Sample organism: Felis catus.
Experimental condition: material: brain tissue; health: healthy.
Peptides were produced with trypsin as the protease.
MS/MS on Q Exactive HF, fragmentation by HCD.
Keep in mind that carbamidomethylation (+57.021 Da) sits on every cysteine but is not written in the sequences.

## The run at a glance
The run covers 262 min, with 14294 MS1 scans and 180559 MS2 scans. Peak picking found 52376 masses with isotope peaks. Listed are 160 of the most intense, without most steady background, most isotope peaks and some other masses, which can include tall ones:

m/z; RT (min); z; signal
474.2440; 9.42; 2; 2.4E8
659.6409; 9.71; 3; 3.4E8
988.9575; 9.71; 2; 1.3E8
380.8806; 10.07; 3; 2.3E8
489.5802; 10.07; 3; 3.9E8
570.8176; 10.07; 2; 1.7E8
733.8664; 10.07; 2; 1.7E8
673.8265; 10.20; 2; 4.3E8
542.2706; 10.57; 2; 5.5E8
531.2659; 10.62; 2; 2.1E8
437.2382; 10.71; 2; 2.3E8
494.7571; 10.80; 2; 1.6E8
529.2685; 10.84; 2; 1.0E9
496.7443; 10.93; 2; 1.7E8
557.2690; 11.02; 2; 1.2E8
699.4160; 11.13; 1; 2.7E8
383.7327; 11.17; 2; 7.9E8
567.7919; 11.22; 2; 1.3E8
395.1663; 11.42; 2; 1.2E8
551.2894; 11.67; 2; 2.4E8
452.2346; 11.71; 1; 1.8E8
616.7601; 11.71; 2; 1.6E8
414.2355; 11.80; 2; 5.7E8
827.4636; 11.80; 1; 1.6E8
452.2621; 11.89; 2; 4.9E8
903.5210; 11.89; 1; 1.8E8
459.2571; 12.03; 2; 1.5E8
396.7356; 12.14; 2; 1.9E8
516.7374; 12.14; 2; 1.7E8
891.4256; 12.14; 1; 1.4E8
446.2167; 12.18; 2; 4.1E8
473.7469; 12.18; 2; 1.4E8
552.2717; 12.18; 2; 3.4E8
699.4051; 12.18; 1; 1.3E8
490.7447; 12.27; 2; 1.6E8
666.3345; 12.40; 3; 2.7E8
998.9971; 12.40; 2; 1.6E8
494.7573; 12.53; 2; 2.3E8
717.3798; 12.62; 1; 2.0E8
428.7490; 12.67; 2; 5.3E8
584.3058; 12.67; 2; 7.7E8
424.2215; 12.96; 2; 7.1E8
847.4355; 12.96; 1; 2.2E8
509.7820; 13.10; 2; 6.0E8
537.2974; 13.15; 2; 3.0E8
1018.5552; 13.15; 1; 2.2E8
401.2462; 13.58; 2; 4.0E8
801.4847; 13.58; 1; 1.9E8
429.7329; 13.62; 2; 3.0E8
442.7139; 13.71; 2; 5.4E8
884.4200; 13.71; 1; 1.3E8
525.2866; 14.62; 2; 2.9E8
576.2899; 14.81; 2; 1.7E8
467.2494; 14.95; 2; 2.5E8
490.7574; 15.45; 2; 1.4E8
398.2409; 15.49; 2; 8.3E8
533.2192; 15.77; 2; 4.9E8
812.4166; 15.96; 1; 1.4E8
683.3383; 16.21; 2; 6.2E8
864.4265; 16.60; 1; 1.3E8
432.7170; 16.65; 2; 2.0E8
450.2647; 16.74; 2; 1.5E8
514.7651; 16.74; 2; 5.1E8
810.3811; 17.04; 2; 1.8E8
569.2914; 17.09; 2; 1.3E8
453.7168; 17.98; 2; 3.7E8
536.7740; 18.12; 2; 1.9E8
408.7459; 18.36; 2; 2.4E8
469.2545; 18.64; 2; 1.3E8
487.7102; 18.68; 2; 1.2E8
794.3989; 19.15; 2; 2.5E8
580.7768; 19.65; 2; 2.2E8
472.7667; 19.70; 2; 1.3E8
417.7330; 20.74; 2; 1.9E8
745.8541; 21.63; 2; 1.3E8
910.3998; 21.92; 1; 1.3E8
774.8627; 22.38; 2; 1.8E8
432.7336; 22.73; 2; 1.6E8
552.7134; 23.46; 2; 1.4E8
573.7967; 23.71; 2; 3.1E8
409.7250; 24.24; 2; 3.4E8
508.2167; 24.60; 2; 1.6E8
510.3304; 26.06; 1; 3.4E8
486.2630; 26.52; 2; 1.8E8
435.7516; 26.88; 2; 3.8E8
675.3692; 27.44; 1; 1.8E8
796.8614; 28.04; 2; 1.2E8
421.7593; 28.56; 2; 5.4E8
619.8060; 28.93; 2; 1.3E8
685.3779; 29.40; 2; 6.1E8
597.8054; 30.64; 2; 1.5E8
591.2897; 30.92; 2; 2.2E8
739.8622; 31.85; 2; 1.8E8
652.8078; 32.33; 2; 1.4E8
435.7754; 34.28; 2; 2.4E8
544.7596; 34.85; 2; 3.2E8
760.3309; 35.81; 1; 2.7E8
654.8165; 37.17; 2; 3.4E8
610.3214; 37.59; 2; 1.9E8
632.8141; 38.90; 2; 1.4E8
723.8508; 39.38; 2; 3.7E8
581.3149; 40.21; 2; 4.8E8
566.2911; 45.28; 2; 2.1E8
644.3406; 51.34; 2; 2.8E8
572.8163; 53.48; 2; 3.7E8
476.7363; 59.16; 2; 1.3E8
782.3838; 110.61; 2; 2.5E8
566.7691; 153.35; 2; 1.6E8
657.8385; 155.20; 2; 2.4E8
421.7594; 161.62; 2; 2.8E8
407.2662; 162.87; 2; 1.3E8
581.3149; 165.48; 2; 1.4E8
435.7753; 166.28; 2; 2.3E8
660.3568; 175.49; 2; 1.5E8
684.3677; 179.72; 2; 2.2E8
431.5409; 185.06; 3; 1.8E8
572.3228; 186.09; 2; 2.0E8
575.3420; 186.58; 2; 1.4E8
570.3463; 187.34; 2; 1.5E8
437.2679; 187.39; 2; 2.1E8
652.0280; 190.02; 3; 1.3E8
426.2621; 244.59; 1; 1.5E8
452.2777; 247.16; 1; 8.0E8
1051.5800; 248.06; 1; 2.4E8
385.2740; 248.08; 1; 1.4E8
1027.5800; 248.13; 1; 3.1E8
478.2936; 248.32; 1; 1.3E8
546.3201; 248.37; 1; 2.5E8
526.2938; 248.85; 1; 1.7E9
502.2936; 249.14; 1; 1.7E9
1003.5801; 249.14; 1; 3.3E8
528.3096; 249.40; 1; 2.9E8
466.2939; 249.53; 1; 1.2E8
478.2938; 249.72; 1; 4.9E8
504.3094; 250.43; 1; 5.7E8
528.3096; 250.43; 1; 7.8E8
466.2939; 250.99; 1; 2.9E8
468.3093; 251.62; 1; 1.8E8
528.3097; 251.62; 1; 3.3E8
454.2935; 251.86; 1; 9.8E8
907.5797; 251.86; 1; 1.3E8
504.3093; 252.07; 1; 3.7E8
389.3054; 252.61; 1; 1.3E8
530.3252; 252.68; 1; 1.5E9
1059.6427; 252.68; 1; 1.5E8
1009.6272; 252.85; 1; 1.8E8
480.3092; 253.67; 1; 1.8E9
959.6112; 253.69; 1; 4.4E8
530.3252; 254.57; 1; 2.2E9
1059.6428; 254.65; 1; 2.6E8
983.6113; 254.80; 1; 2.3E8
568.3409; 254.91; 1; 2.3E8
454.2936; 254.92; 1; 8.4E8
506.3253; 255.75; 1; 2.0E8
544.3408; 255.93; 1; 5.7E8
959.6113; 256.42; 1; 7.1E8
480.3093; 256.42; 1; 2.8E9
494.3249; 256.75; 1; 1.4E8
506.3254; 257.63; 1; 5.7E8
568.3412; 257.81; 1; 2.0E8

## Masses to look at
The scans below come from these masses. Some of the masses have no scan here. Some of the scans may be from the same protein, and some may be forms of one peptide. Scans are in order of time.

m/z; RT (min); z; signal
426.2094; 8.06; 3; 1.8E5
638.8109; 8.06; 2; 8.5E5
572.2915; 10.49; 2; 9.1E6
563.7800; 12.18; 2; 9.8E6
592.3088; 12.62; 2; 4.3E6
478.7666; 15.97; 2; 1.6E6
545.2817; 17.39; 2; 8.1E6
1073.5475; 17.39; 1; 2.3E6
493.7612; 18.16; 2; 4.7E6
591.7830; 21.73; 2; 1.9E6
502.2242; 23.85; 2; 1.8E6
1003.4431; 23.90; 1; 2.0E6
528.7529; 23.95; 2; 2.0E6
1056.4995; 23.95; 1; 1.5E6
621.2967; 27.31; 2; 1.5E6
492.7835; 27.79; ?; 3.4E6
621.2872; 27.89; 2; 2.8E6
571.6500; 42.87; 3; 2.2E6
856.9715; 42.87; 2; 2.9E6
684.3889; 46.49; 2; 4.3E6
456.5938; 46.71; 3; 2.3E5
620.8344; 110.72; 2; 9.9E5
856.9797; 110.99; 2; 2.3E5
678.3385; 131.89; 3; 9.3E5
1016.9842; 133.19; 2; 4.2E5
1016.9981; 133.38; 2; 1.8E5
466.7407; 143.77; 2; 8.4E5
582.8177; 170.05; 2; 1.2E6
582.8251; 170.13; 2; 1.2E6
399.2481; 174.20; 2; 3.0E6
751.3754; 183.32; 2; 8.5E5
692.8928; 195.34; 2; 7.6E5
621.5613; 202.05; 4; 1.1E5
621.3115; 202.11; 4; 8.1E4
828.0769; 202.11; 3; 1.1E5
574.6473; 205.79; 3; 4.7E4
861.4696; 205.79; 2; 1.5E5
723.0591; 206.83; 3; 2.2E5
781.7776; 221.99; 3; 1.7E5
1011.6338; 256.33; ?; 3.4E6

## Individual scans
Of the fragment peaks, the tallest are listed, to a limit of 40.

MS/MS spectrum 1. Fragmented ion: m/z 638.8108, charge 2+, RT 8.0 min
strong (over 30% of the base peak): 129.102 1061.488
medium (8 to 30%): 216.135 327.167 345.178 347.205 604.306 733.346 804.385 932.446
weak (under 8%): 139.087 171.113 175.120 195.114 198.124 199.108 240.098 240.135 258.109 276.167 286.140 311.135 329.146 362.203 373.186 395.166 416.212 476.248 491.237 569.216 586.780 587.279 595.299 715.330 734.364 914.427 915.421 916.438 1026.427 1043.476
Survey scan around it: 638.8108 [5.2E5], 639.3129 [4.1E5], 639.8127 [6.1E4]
Call: SKEQAEQEATR
Chance of being right: 99%
Ion assignments: 175.120: y1 | 198.124: b2-H2O | 199.108: b2-NH3 | 216.135: b2 | 240.098: internal-EQ-H2O | 258.109: internal-EQ | 276.167: y2 | 311.135: internal-EQA-H2O | 327.167: b3-H2O | 329.146: internal-EQA | 345.178: b3 | 347.205: y3 | 476.248: y4 | 586.780: y10-NH3++ | 587.279: y5-NH3 | 595.299: y10++ | 604.306: y5 | 715.330: y6-H2O | 733.346: y6 | 804.385: y7 | 914.427: y8-H2O | 915.421: y8-NH3 | 932.446: y8 | 1043.476: y9-H2O | 1061.488: y9

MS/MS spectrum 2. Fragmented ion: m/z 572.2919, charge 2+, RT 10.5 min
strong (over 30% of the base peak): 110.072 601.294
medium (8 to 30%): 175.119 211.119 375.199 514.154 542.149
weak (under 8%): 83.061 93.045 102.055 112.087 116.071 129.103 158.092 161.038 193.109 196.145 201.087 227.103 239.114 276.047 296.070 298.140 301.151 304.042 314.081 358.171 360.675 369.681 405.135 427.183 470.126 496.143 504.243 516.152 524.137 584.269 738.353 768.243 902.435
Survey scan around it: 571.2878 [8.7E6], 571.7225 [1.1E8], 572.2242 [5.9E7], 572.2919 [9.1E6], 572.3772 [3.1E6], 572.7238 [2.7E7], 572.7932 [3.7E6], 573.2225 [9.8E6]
Call: QLAEEQAQAR
Chance of being right: 60%
Ion assignments: 102.055: E immonium | 112.087: R-NH3 immonium | 158.092: y1-NH3 | 175.119: y1 | 902.435: y8

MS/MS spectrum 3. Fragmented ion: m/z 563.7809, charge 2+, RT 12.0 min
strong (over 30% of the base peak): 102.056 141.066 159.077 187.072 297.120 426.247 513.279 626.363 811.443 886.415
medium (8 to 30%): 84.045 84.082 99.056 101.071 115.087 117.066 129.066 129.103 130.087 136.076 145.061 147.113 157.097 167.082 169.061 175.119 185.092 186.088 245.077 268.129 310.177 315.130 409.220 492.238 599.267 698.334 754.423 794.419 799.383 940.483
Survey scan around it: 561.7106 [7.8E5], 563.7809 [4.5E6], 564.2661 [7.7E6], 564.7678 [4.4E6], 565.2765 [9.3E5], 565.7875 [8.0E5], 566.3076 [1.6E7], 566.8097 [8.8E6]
Call: ADEGQLSPGPR
Chance of being right: 99%
Ion assignments: 84.045: E-H2O immonium | 101.071: Q immonium | 102.056: E immonium | 157.097: internal-SP-CO | 159.077: a2 | 167.082: internal-SP-H2O | 169.061: b2-H2O | 175.119: y1 | 185.092: internal-SP | 186.088: internal-GQ | 187.072: b2 | 245.077: internal-DE | 297.120: internal-EGQ-H2O | 315.130: internal-EGQ | 409.220: y4-NH3 | 426.247: y4 | 513.279: y5 | 626.363: y6 | 754.423: y7 | 794.419: y8-NH3 | 811.443: y8 | 940.483: y9

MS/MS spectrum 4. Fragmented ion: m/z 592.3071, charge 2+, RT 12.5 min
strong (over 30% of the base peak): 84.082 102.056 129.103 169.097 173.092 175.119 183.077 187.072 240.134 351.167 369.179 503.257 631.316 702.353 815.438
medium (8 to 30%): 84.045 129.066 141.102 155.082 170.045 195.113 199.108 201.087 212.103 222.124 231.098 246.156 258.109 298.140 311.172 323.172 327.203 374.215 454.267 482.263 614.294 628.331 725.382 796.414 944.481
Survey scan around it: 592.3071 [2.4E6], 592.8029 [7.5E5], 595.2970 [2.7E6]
Call: (-17.03)-QKELAQEQAR
Chance of being right: 99%
Ion assignments: 84.045: a1 | 84.082: K-NH3 immonium | 102.056: E immonium | 175.119: y1 | 222.124: b2-H2O | 240.134: b2 | 246.156: y2 | 258.109: internal-QE | 351.167: b3-H2O | 369.179: b3 | 374.215: y3 | 454.267: a4 | 482.263: b4 | 503.257: y4 | 614.294: y5-NH3 | 631.316: y5 | 702.353: y6 | 815.438: y7 | 944.481: y8

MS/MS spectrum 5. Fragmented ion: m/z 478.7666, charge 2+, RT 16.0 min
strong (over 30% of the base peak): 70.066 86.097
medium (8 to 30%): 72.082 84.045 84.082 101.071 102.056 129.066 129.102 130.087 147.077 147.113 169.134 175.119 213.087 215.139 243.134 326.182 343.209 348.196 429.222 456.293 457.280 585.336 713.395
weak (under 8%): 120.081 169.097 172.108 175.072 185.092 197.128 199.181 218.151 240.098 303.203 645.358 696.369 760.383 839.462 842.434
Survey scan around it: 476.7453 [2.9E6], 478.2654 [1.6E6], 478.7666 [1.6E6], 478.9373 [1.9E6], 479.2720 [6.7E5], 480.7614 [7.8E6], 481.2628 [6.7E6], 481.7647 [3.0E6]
Call: VPDVQDGVK
Chance of being right: 90%
Ion assignments: 70.066: P immonium | 72.082: V immonium | 84.045: Q-NH3 immonium | 84.082: K-NH3 immonium | 101.071: Q immonium | 129.102: y1-H2O | 130.087: y1-NH3 | 147.113: y1 | 169.134: a2 | 197.128: b2 | 303.203: y3 | 429.222: y8++ | 645.358: y6 | 760.383: y7

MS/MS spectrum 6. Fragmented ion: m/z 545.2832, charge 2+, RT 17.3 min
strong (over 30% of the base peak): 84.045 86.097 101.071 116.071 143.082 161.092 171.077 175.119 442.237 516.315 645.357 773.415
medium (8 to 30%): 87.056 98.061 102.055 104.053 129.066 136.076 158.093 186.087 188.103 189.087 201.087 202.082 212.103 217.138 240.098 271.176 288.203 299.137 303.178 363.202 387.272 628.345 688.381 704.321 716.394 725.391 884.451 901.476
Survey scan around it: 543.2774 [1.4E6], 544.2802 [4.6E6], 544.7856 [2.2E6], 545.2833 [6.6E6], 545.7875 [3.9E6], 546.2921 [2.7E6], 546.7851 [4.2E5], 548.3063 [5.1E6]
Call: STQGAEEVLR
Chance of being right: 99%
Ion assignments: 84.045: E-H2O immonium | 86.097: L/I immonium | 101.071: Q immonium | 102.055: E immonium | 129.066: internal-GA | 158.093: y1-NH3 | 161.092: a2 | 171.077: b2-H2O | 175.119: y1 | 186.087: internal-QG | 189.087: b2 | 201.087: internal-AE | 271.176: y2-NH3 | 288.203: y2 | 299.137: b3-H2O | 387.272: y3 | 442.237: y8-H2O++ | 516.315: y4 | 645.357: y5 | 716.394: y6 | 773.415: y7 | 884.451: y8-NH3 | 901.476: y8

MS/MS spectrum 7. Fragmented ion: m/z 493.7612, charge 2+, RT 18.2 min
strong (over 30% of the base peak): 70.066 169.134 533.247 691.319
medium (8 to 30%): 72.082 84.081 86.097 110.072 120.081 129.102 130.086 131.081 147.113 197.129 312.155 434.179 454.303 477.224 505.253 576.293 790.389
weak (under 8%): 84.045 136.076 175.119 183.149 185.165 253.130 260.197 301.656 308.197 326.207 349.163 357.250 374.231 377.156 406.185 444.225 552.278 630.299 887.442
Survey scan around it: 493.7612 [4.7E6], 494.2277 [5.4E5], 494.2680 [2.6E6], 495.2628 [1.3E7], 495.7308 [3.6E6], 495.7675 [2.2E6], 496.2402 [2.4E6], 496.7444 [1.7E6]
Call: VPVDVACAR
Chance of being right: 99%
Ion assignments: 70.066: P immonium | 72.082: V immonium | 169.134: a2 | 175.119: y1 | 197.129: b2 | 312.155: internal-PVD | 406.185: y3 | 444.225: y8++ | 477.224: y4 | 576.293: y5 | 691.319: y6 | 790.389: y7 | 887.442: y8

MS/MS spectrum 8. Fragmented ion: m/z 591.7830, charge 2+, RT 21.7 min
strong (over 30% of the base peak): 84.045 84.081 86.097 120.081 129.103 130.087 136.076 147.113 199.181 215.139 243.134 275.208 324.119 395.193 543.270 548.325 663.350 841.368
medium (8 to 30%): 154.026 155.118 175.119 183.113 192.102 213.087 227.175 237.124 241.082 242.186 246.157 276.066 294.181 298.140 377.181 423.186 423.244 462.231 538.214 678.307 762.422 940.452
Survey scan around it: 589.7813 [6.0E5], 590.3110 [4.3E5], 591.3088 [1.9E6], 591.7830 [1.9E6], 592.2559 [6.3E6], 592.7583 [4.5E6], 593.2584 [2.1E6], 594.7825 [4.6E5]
Call: ELVYTDSEAR
Chance of being right: 99%
Ion assignments: 84.045: E-H2O immonium | 86.097: L/I immonium | 136.076: Y immonium | 175.119: y1 | 215.139: a2 | 243.134: b2 | 246.157: y2 | 462.231: y4 | 678.307: y6 | 841.368: y7

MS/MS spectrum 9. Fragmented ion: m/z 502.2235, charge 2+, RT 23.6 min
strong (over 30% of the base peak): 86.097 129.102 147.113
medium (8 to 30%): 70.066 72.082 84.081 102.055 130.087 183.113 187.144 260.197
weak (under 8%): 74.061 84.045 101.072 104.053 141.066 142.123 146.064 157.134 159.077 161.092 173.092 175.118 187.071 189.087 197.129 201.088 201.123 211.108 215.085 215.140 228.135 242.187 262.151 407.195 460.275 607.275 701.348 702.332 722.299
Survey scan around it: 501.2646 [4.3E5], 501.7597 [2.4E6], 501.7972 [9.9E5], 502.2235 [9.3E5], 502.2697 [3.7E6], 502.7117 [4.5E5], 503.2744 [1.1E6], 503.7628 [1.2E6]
Call: (-17.03)-QVADAEMEK
Chance of being right: 99%
Ion assignments: 72.082: V immonium | 84.045: a1 | 84.081: K-NH3 immonium | 101.072: Q immonium | 102.055: E immonium | 104.053: M immonium | 129.102: y1-H2O | 130.087: y1-NH3 | 147.113: y1 | 183.113: a2 | 211.108: b2 | 407.195: y3 | 607.275: y5 | 722.299: y6

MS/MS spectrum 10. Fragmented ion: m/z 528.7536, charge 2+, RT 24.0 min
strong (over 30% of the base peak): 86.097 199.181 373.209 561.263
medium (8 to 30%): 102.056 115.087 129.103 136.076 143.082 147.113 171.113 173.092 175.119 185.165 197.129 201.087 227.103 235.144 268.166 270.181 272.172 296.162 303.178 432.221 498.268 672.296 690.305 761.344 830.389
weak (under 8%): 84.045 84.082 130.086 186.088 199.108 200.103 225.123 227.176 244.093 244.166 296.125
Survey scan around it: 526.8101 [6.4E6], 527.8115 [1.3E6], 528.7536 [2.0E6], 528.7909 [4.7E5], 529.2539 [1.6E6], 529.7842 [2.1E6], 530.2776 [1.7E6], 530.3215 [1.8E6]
Call: (-17.03)-QLAAEEEQR
Chance of being right: 99%
Ion assignments: 84.045: a1 | 86.097: L/I immonium | 102.056: E immonium | 115.087: internal-AA-CO | 143.082: internal-AA | 173.092: internal-AE-CO | 175.119: y1 | 197.129: a2 | 201.087: internal-AE | 225.123: b2 | 268.166: a3 | 296.162: b3 | 303.178: y2 | 432.221: y3 | 561.263: y4 | 672.296: y5-H2O | 690.305: y5 | 761.344: y6

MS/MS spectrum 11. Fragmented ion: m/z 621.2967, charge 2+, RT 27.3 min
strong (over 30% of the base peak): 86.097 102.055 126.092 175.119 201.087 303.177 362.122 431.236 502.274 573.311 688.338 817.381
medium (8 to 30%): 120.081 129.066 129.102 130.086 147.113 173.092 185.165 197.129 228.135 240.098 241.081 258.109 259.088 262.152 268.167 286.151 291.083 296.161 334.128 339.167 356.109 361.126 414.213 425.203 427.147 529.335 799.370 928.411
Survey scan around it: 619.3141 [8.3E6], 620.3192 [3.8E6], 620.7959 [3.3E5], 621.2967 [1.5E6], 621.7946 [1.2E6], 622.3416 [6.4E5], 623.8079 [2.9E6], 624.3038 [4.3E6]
Call: (-17.03)-QLAEEDAAQQR
Chance of being right: 99%
Ion assignments: 86.097: L/I immonium | 102.055: E immonium | 173.092: internal-AE-CO | 175.119: y1 | 197.129: a2 | 201.087: internal-AE | 258.109: internal-DAA | 268.167: a3 | 286.151: y2-NH3 | 296.161: b3 | 303.177: y2 | 414.213: y3-NH3 | 425.203: b4 | 431.236: y3 | 502.274: y4 | 573.311: y5 | 688.338: y6 | 799.370: y7-H2O | 817.381: y7 | 928.411: y8-H2O

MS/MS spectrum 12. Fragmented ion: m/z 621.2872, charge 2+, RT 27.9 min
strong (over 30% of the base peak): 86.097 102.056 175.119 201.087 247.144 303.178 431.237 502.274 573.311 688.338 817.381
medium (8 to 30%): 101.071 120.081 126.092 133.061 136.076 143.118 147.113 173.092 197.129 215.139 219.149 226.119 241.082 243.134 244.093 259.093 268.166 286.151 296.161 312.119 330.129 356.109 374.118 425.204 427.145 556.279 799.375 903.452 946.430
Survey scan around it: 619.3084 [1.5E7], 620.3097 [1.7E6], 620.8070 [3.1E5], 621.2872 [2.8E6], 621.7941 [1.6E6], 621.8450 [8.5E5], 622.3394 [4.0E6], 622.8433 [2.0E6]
The same precursor as scan 11. The peaks in common include that scan's b4, y1, y2, y3, y4, y5, y6 and y7.
Call: (-17.03)-QLAEEDAAQQR
Chance of being right: 99%
Ion assignments: 86.097: L/I immonium | 101.071: Q immonium | 102.056: E immonium | 173.092: internal-AE-CO | 175.119: y1 | 197.129: a2 | 201.087: internal-AE | 241.082: internal-EE-H2O | 259.093: internal-EE | 268.166: a3 | 286.151: y2-NH3 | 296.161: b3 | 303.178: y2 | 312.119: internal-AEE-H2O | 330.129: internal-AEE | 356.109: internal-EED-H2O | 374.118: internal-EED | 425.204: b4 | 431.237: y3 | 502.274: y4 | 556.279: y5-NH3 | 573.311: y5 | 688.338: y6 | 799.375: y7-H2O | 817.381: y7 | 946.430: y8

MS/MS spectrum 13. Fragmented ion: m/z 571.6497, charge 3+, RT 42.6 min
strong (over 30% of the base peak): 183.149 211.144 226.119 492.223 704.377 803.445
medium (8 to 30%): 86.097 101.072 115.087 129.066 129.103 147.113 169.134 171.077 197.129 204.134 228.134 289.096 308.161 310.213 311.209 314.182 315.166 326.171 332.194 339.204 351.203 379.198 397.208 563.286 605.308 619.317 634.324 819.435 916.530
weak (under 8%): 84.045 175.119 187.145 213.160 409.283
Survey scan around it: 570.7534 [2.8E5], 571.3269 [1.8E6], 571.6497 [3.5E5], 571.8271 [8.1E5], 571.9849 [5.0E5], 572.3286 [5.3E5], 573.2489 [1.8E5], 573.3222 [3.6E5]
Call: AGVAAPVTQVTVQSTQR
Chance of being right: 90%
Ion assignments: 84.045: Q-NH3 immonium | 101.072: a2 | 129.066: b2 | 175.119: y1 | 228.134: b3 | 619.317: y5 | 819.435: y7
Further peaks fit a co-eluting peptide: GAPLVVICQGK, charge 2, m/z 571.33; its peaks: 147.113: y1 | 204.134: y2 | 226.119: b3 | 332.194: y3 | 339.204: b4 | 492.223: y4 | 605.308: y5 | 704.377: y6 | 803.445: y7 | 916.530: y8

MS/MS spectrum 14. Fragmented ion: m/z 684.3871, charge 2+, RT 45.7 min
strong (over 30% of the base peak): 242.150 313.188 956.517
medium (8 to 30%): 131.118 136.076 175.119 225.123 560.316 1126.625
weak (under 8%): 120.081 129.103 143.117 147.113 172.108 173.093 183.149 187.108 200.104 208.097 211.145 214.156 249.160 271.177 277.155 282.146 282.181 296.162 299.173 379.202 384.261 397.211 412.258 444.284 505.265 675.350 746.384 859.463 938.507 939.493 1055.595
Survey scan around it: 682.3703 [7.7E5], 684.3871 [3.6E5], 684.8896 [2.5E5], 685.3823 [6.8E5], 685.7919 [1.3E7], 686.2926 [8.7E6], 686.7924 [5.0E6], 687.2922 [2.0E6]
Call: IQAVPLADSQAVR
Chance of being right: 99%
Ion assignments: 172.108: internal-QA-CO | 175.119: y1 | 183.149: internal-PL-CO | 200.104: internal-QA | 211.145: internal-PL | 214.156: a2 | 225.123: b2-NH3 | 242.150: b2 | 282.181: internal-PLA | 296.162: b3-NH3 | 299.173: internal-QAV | 313.188: b3 | 384.261: a4 | 397.211: internal-PLAD | 412.258: b4 | 560.316: y5 | 675.350: y6 | 746.384: y7 | 859.463: y8 | 938.507: y9-H2O | 939.493: y9-NH3 | 956.517: y9 | 1055.595: y10 | 1126.625: y11

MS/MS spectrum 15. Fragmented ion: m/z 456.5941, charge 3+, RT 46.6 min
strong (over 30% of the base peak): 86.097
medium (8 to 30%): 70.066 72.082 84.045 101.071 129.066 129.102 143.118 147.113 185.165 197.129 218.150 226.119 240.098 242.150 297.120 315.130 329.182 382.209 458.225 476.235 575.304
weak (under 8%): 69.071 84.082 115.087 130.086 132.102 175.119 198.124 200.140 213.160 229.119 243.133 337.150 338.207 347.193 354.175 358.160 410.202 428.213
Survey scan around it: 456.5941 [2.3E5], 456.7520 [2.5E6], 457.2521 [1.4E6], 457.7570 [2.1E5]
Call: IQAVPLADSQAVR
Chance of being right: 40%
Ion assignments: 70.066: P immonium | 72.082: V immonium | 84.045: Q-NH3 immonium | 86.097: L/I immonium | 101.071: Q immonium | 175.119: y1 | 242.150: b2

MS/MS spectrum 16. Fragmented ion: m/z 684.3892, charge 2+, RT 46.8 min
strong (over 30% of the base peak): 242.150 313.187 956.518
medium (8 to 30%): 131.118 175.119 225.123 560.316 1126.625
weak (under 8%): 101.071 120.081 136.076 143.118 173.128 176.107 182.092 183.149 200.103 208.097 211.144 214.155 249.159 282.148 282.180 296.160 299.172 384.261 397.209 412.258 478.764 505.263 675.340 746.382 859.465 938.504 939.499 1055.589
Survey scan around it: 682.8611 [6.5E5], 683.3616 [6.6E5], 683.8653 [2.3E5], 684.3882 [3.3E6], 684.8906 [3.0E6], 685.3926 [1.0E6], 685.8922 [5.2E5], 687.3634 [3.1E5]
The same precursor as scan 14. Shared peaks include that scan's y1, y5, y6, y7, y8, y9, y10 and y11.
Call: IQAVPLADSQAVR
Chance of being right: 99%
Ion assignments: 101.071: Q immonium | 175.119: y1 | 183.149: internal-PL-CO | 200.103: internal-QA | 211.144: internal-PL | 214.155: a2 | 225.123: b2-NH3 | 242.150: b2 | 282.180: internal-PLA | 296.160: b3-NH3 | 299.172: internal-QAV | 313.187: b3 | 384.261: a4 | 397.209: internal-PLAD | 412.258: b4 | 478.764: y9++ | 560.316: y5 | 675.340: y6 | 746.382: y7 | 859.465: y8 | 938.504: y9-H2O | 939.499: y9-NH3 | 956.518: y9 | 1055.589: y10 | 1126.625: y11

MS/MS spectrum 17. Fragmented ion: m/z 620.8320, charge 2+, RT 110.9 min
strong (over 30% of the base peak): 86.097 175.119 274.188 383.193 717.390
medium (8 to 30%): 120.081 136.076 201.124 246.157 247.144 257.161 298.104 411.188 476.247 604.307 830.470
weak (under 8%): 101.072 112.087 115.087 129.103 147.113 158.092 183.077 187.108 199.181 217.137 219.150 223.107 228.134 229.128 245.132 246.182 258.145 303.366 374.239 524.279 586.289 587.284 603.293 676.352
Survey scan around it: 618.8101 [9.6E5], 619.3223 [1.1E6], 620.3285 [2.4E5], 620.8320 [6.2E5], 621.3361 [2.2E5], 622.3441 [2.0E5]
Call: (-17.03)-QADILLQSDVR
Chance of being right: 99%
Ion assignments: 86.097: L/I immonium | 101.072: Q immonium | 112.087: R-NH3 immonium | 158.092: y1-NH3 | 175.119: y1 | 183.077: b2 | 257.161: y2-NH3 | 274.188: y2 | 298.104: b3 | 383.193: a4 | 411.188: b4 | 476.247: y4 | 586.289: y5-H2O | 587.284: y5-NH3 | 604.307: y5 | 717.390: y6 | 830.470: y7

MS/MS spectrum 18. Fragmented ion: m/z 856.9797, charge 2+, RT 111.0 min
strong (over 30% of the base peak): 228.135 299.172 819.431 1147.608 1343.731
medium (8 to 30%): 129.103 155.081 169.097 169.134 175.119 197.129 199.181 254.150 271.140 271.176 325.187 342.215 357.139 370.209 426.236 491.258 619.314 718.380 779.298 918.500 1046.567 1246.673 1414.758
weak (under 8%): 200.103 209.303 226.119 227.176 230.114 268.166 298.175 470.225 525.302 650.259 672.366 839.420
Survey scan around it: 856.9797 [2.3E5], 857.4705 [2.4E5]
Same neutral mass as scan 13, at another charge, but 68 min later. The peaks in common include that scan's b3, y1, y5 and y7.
Call: AGVAAPVTQVTVQSTQR
Chance of being right: 99%
Ion assignments: 169.097: internal-AP | 169.134: internal-PV-CO | 175.119: y1 | 197.129: internal-PV | 228.135: b3 | 230.114: internal-TQ | 268.166: internal-APV | 271.176: a4 | 298.175: internal-PVT | 299.172: b4 | 342.215: a5 | 370.209: b5 | 426.236: internal-PVTQ | 491.258: y4 | 525.302: internal-PVTQV | 619.314: y5 | 672.366: y12++ | 718.380: y6 | 819.431: y7 | 918.500: y8 | 1046.567: y9 | 1147.608: y10 | 1246.673: y11 | 1343.731: y12 | 1414.758: y13

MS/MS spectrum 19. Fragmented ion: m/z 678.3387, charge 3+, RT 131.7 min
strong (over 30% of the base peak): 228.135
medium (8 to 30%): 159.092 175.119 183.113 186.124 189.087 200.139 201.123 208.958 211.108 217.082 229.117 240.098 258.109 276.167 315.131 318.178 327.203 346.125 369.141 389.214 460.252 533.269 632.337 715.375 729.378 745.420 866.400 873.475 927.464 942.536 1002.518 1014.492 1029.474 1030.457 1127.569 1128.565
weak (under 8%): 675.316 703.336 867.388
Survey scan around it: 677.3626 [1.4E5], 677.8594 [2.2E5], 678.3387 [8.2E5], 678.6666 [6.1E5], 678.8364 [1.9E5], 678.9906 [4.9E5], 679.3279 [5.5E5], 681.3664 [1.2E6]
Call: SEEMQAVQQEQLVQETR
Chance of being right: 90%
Ion assignments: 175.119: y1 | 189.087: a2 | 217.082: b2 | 276.167: y2 | 346.125: b3 | 533.269: y4 | 632.337: y5 | 745.420: y6 | 873.475: y7 | 1002.518: y8
Further peaks fit a co-eluting peptide: INVYYNEAAGNK, charge 2, m/z 678.33; its peaks: 228.135: b2 | 318.178: y3 | 327.203: b3 | 389.214: y4 | 460.252: y5 | 703.336: y7 | 866.400: y8

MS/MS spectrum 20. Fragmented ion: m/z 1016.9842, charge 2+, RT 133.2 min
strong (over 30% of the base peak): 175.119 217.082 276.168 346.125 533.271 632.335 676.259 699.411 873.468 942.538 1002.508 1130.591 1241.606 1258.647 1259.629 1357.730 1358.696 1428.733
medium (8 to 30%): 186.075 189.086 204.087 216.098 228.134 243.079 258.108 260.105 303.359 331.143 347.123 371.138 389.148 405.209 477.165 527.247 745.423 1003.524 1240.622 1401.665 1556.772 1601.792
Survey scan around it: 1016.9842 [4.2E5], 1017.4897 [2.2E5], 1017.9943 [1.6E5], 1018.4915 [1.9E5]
Same neutral mass as scan 19, in a different charge state. Shared peaks include that scan's b3, y1, y2, y4, y5, y6, y7 and y8.
Call: SEEMQAVQQEQLVQETR
Chance of being right: 99%
Ion assignments: 175.119: y1 | 189.086: a2 | 217.082: b2 | 228.134: internal-VQ | 258.108: internal-QE | 260.105: internal-MQ | 276.168: y2 | 331.143: internal-MQA | 346.125: b3 | 371.138: internal-EMQ-H2O | 389.148: internal-EMQ | 405.209: y3 | 477.165: b4 | 533.271: y4 | 632.335: y5 | 676.259: b6 | 745.423: y6 | 873.468: y7 | 1002.508: y8 | 1130.591: y9 | 1240.622: y10-H2O | 1241.606: y10-NH3 | 1258.647: y10 | 1357.730: y11 | 1428.733: y12 | 1556.772: y13

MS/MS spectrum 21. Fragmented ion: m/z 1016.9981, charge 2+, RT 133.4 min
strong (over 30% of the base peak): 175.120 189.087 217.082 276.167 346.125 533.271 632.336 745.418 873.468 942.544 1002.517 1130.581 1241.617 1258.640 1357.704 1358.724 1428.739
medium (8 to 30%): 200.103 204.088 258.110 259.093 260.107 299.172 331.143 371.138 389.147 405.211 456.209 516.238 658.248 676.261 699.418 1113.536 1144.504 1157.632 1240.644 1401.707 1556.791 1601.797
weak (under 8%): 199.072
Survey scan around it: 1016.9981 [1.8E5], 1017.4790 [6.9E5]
Same neutral mass as scan 19, in a different charge state, but 2 min later. Shared peaks include scan 19's b3, y1, y2, y4, y5, y6, y7 and y8.
Call: SEEMQAVQQEQLVQETR
Chance of being right: 99%
Ion assignments: 175.120: y1 | 189.087: a2 | 199.072: b2-H2O | 200.103: internal-QA | 217.082: b2 | 258.110: internal-QE | 259.093: internal-EE | 260.107: internal-MQ | 276.167: y2 | 299.172: internal-QAV | 331.143: internal-MQA | 346.125: b3 | 371.138: internal-EMQ-H2O | 389.147: internal-EMQ | 405.211: y3 | 516.238: y4-NH3 | 533.271: y4 | 632.336: y5 | 658.248: b6-H2O | 676.261: b6 | 745.418: y6 | 873.468: y7 | 1002.517: y8 | 1113.536: y9-NH3 | 1130.581: y9 | 1240.644: y10-H2O | 1241.617: y10-NH3 | 1258.640: y10 | 1357.704: y11 | 1428.739: y12 | 1556.791: y13

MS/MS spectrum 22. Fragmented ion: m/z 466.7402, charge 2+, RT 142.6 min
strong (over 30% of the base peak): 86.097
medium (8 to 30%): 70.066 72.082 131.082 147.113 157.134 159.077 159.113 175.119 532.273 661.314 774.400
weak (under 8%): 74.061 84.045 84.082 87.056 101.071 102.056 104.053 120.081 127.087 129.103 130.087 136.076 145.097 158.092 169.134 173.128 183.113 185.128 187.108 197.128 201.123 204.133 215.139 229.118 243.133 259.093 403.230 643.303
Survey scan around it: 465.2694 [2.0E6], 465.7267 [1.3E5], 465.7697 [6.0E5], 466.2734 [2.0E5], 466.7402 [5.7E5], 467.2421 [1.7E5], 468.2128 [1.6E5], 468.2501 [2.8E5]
Call: SALEEVER
Chance of being right: 99%
Ion assignments: 72.082: V immonium | 84.045: E-H2O immonium | 86.097: L/I immonium | 102.056: E immonium | 131.082: a2 | 157.134: internal-AL-CO | 158.092: y1-NH3 | 159.077: b2 | 175.119: y1 | 185.128: internal-AL | 201.123: internal-EV-CO | 215.139: internal-LE-CO | 229.118: internal-EV | 243.133: internal-LE | 259.093: internal-EE | 403.230: y3 | 532.273: y4 | 643.303: y5-H2O | 661.314: y5 | 774.400: y6

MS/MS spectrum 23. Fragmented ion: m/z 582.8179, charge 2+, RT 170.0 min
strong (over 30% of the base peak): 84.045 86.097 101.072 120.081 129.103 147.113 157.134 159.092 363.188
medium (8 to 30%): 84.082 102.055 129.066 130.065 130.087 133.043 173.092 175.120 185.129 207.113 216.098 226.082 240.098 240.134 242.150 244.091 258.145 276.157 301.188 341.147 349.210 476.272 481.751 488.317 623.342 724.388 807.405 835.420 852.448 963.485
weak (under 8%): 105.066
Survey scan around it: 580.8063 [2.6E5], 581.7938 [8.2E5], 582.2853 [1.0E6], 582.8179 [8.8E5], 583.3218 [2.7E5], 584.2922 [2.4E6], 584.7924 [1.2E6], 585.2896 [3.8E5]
Call: ALQQTFLSEK
Chance of being right: 99%
Ion assignments: 84.045: E-H2O immonium | 84.082: K-NH3 immonium | 86.097: L/I immonium | 101.072: Q immonium | 102.055: E immonium | 120.081: F immonium | 129.103: y1-H2O | 130.087: y1-NH3 | 147.113: y1 | 157.134: a2 | 185.129: b2 | 242.150: internal-LQ | 258.145: y2-H2O | 276.157: y2 | 363.188: y3 | 476.272: y4 | 481.751: y8-H2O++ | 623.342: y5 | 724.388: y6 | 835.420: y7-NH3 | 852.448: y7 | 963.485: y8-NH3

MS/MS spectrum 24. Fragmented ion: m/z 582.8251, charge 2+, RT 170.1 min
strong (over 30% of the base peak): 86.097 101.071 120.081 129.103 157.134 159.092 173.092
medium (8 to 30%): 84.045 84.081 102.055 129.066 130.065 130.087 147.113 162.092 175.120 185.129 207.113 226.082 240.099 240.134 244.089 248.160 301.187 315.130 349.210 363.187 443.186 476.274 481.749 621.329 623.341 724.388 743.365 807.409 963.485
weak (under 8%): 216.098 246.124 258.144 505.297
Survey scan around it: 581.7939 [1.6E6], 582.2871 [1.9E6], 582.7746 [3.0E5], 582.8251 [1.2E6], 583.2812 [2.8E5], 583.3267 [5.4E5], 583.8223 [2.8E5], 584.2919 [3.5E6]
The same precursor as scan 23 and at about the same time. Recurring here: scan 23's b2, y1, y3, y4, y5 and y6.
Call: ALQQTFLSEK
Chance of being right: 99%
Ion assignments: 84.045: E-H2O immonium | 84.081: K-NH3 immonium | 86.097: L/I immonium | 101.071: Q immonium | 102.055: E immonium | 120.081: F immonium | 129.103: y1-H2O | 130.087: y1-NH3 | 147.113: y1 | 157.134: a2 | 185.129: b2 | 258.144: y2-H2O | 363.187: y3 | 476.274: y4 | 481.749: y8-H2O++ | 623.341: y5 | 724.388: y6 | 963.485: y8-NH3

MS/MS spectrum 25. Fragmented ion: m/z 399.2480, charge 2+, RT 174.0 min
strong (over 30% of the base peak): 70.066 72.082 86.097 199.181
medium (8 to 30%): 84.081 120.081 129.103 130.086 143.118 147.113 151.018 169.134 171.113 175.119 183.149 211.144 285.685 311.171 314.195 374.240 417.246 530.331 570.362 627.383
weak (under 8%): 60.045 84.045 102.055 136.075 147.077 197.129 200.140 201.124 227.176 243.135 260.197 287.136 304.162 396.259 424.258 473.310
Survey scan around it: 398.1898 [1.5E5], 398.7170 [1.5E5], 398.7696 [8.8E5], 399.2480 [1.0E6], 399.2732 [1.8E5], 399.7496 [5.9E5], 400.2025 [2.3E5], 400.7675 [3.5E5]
Call: VAPLLER
Chance of being right: 98%
Ion assignments: 70.066: P immonium | 72.082: V immonium | 84.045: E-H2O immonium | 86.097: L/I immonium | 102.055: E immonium | 143.118: a2 | 171.113: b2 | 175.119: y1 | 183.149: internal-PL-CO | 199.181: internal-LL-CO | 211.144: internal-PL | 227.176: internal-LL | 243.135: internal-LE | 287.136: y2-NH3 | 304.162: y2 | 314.195: y5++ | 417.246: y3 | 530.331: y4 | 627.383: y5

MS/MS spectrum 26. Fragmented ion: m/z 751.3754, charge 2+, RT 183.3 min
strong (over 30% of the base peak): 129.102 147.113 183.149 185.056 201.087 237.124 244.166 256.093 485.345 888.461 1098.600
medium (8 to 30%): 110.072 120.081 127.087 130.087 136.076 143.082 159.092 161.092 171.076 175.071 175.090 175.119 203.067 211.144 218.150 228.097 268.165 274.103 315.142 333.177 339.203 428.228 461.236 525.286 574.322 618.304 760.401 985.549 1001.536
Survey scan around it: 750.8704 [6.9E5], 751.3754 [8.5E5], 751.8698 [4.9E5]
Call: DSAEPLGAWLQDAK selected as M+1
Chance of being right: 99%
Ion assignments: 129.102: y1-H2O | 130.087: y1-NH3 | 147.113: y1 | 159.092: W immonium | 175.071: a2 | 183.149: internal-PL-CO | 185.056: b2-H2O | 201.087: internal-AE | 203.067: b2 | 211.144: internal-PL | 218.150: y2 | 256.093: b3-H2O | 268.165: internal-PLG | 274.103: b3 | 333.177: y3 | 339.203: internal-PLGA | 428.228: internal-WLQ | 461.236: y4 | 525.286: internal-PLGAW | 574.322: y5 | 760.401: y6 | 888.461: y8 | 1001.536: y9 | 1098.600: y10

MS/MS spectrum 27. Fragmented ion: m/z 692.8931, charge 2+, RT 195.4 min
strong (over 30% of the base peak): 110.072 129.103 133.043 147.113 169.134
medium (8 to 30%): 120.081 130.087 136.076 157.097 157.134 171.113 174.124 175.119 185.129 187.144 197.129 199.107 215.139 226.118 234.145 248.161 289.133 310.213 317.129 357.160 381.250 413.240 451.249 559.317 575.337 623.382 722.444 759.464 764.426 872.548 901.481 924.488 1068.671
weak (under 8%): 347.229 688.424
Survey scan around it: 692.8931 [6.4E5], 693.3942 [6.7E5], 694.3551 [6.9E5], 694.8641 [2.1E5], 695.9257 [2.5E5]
Call: ALEGLHGFVAAATK
Chance of being right: 90%
Ion assignments: 110.072: H immonium | 120.081: F immonium | 129.103: y1-H2O | 130.087: y1-NH3 | 147.113: y1 | 157.134: a2 | 185.129: b2 | 248.161: y2 | 413.240: internal-LEGL | 451.249: y9++ | 764.426: y8 | 901.481: y9 | 924.488: b9
Further peaks fit a co-eluting peptide: VGCPVLALEVLSK, charge 2, m/z 692.90; its peaks: 157.097: b2 | 234.145: y2 | 317.129: b3 | 347.229: y3 | 575.337: y5 | 688.424: y6 | 759.464: y7 | 872.548: y8 | 1068.671: y10

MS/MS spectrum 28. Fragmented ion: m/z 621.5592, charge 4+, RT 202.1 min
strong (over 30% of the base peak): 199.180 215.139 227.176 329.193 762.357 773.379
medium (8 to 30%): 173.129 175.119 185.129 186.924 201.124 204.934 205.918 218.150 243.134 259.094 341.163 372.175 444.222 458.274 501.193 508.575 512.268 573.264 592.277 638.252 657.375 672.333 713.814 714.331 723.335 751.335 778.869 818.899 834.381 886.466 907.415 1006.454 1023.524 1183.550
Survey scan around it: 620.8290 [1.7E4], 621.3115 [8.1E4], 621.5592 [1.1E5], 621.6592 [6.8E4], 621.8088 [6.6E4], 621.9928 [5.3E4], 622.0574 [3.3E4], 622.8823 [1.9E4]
Call: ALLEEIEQHGEKVEECQELAK selected as M+1
Chance of being right: 85%
Ion assignments: 185.129: b2 | 201.124: y2-NH3 | 218.150: y2 | 778.869: y13++ | 834.381: y14-NH3++ | 907.415: y15++ | 1006.454: y8

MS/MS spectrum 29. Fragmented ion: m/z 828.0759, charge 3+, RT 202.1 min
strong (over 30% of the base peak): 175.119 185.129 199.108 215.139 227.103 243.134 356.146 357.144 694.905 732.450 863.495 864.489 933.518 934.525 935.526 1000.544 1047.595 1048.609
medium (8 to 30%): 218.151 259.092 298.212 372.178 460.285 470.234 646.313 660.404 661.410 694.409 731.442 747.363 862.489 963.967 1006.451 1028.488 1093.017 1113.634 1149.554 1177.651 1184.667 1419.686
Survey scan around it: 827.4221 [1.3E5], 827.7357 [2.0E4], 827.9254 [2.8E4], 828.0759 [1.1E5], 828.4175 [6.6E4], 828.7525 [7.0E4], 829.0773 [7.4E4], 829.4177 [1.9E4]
Call: ALLEEIEQHGEKVEECQELAK
Chance of being right: 90%
Ion assignments: 185.129: b2 | 218.151: y2 | 298.212: b3 | 372.178: internal-LEE | 460.285: y4 | 963.967: y16++ | 1006.451: y8 | 1028.488: y17++ | 1093.017: y18++ | 1149.554: y19++ | 1419.686: y12

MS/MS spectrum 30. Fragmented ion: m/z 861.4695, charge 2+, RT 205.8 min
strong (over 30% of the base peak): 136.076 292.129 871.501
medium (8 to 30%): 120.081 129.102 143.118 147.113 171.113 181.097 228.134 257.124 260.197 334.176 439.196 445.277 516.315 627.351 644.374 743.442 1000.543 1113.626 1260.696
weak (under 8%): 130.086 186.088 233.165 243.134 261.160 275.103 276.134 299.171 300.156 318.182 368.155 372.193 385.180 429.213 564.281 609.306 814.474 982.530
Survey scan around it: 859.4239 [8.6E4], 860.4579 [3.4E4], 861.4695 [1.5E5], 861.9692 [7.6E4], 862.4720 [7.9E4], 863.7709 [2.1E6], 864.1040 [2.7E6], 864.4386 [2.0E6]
Call: GIYQFLEGAVQAGQLK
Chance of being right: 99%
Ion assignments: 120.081: F immonium | 129.102: y1-H2O | 130.086: y1-NH3 | 136.076: Y immonium | 143.118: a2 | 147.113: y1 | 171.113: b2 | 186.088: internal-GQ | 228.134: internal-VQ | 233.165: internal-FL-CO | 243.134: internal-LE | 257.124: internal-QAG | 260.197: y2 | 261.160: internal-FL | 276.134: internal-QF | 292.129: internal-YQ | 299.171: internal-AVQ | 300.156: internal-LEG | 334.176: b3 | 439.196: internal-YQF | 445.277: y4 | 516.315: y5 | 609.306: b5 | 627.351: y6-NH3 | 644.374: y6 | 743.442: y7 | 814.474: y8 | 871.501: y9 | 982.530: y10-H2O | 1000.543: y10 | 1113.626: y11 | 1260.696: y12

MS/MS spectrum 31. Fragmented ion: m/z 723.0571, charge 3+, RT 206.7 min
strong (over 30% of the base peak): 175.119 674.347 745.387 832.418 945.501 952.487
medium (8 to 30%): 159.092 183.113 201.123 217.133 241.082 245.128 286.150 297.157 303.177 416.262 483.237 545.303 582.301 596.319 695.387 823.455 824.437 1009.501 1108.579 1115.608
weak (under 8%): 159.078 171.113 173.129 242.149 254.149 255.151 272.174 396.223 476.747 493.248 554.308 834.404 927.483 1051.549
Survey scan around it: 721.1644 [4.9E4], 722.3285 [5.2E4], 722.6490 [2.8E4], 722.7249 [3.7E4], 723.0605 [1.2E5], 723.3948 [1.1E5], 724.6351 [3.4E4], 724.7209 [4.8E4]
Call: VPAQWLQEVGILSAEELQR selected as M+1
Chance of being right: 99%
Ion assignments: 159.078: internal-SA | 159.092: W immonium | 171.113: internal-GI | 173.129: internal-LS-CO | 175.119: y1 | 183.113: internal-LS-H2O | 201.123: internal-LS | 242.149: internal-LQ | 286.150: y2-NH3 | 297.157: internal-PAQ | 303.177: y2 | 396.223: b4 | 416.262: y3 | 483.237: internal-PAQW | 545.303: y4 | 554.308: a5 | 582.301: b5 | 596.319: internal-PAQWL | 674.347: y5 | 695.387: b6 | 745.387: y6 | 823.455: b7 | 832.418: y7 | 927.483: y8-H2O | 945.501: y8 | 952.487: b8 | 1051.549: b9 | 1108.579: b10 | 1115.608: y10

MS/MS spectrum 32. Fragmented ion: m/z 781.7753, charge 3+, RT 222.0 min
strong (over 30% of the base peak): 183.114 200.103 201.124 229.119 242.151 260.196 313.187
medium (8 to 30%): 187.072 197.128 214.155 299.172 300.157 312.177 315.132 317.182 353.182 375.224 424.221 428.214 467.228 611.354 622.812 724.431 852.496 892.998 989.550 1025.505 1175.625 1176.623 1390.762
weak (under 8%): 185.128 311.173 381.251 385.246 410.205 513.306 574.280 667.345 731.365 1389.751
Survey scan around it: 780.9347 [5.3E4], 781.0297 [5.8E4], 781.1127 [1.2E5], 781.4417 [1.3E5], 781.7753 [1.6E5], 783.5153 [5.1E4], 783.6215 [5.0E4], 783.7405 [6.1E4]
Call: LDAQLQALVTLWHQLHVDLK selected as M+2
Chance of being right: 95%
Ion assignments: 185.128: internal-AL | 187.072: internal-DA | 200.103: internal-AQ | 201.124: a2 | 214.155: internal-QL-CO | 229.119: b2 | 242.151: internal-QL | 260.196: y2 | 300.157: b3 | 313.187: internal-AQL | 315.132: internal-DAQ | 375.224: y3 | 385.246: internal-ALVT | 410.205: b4-H2O | 428.214: b4 | 611.354: y5 | 724.431: y6 | 852.496: y7 | 989.550: y8 | 1175.625: y9 | 1176.623: y9 iso1 | 1389.751: y11 | 1390.762: y11 iso1

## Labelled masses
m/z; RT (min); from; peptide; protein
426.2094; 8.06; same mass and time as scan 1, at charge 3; SKEQAEQEATR; PYGM
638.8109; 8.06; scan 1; SKEQAEQEATR; PYGM
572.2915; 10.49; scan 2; QLAEEQAQAR (uncertain); PYGM, if the peptide is right
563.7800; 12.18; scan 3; ADEGQLSPGPR; PYGM
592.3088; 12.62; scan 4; (-17.03)-QKELAQEQAR; PYGM
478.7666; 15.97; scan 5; VPDVQDGVK; PYGM
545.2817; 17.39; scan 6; STQGAEEVLR; PYGM
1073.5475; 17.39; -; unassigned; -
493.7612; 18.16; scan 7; VPVDVACAR; PYGM
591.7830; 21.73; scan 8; ELVYTDSEAR; PYGM
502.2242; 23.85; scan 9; (-17.03)-QVADAEMEK; PYGM
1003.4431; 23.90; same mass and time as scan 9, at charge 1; (-17.03)-QVADAEMEK; PYGM
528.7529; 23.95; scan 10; (-17.03)-QLAAEEEQR; PYGM
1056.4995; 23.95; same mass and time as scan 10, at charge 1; (-17.03)-QLAAEEEQR; PYGM
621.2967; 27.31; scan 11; (-17.03)-QLAEEDAAQQR; PYGM
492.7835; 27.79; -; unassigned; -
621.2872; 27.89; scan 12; (-17.03)-QLAEEDAAQQR; PYGM
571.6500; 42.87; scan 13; AGVAAPVTQVTVQSTQR; PYGM
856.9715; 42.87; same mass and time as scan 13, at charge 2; AGVAAPVTQVTVQSTQR; PYGM
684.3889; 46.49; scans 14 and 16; IQAVPLADSQAVR; PYGM
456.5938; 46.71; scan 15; IQAVPLADSQAVR (only a guess); PYGM, if the peptide is right
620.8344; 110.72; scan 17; (-17.03)-QADILLQSDVR; PYGM
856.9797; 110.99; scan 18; AGVAAPVTQVTVQSTQR; PYGM
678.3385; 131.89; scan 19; SEEMQAVQQEQLVQETR; PYGM
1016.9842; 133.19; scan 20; SEEMQAVQQEQLVQETR; PYGM
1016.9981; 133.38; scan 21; SEEMQAVQQEQLVQETR; PYGM
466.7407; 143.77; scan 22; SALEEVER; PYGM
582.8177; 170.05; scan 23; ALQQTFLSEK; PYGM
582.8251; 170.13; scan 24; ALQQTFLSEK; PYGM
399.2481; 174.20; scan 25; VAPLLER; PYGM
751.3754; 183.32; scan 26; DSAEPLGAWLQDAK selected as M+1; PYGM
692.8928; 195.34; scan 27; ALEGLHGFVAAATK; PYGM
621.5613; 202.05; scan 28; ALLEEIEQHGEKVEECQELAK selected as M+1; PYGM
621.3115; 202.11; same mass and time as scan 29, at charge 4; ALLEEIEQHGEKVEECQELAK; PYGM
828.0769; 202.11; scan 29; ALLEEIEQHGEKVEECQELAK; PYGM
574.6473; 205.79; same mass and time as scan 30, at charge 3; GIYQFLEGAVQAGQLK; PYGM
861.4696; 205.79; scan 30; GIYQFLEGAVQAGQLK; PYGM
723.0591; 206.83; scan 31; VPAQWLQEVGILSAEELQR selected as M+1; PYGM
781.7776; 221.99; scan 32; LDAQLQALVTLWHQLHVDLK selected as M+2; PYGM
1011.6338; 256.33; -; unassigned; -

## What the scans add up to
- Scans 1, 3, 4, 5, 6, 7, 8, 9, 10, 11, 12, 13, 14, 16, 17, 18, 19, 20, 21, 22, 23, 24, 25, 26, 27, 28, 29, 30, 31 and 32: 23 peptides of Plectin (PYGM, A0ABI7VTX6). These scans cover residues 654-662, 730-745, 803-813, 883-899, 963-973, 1000-1013, 1258-1277, 1483-1492, 1567-1573, 1600-1613, 1619-1631, 1639-1659, 2204-2214, 2347-2357, 2360-2368, 2392-2399, 2547-2555, 2721-2730, 2859-2885, 3039-3057, 3279-3288 and 3538-3546 of its 4933 residues. Scans 2 and 15 may belong here too.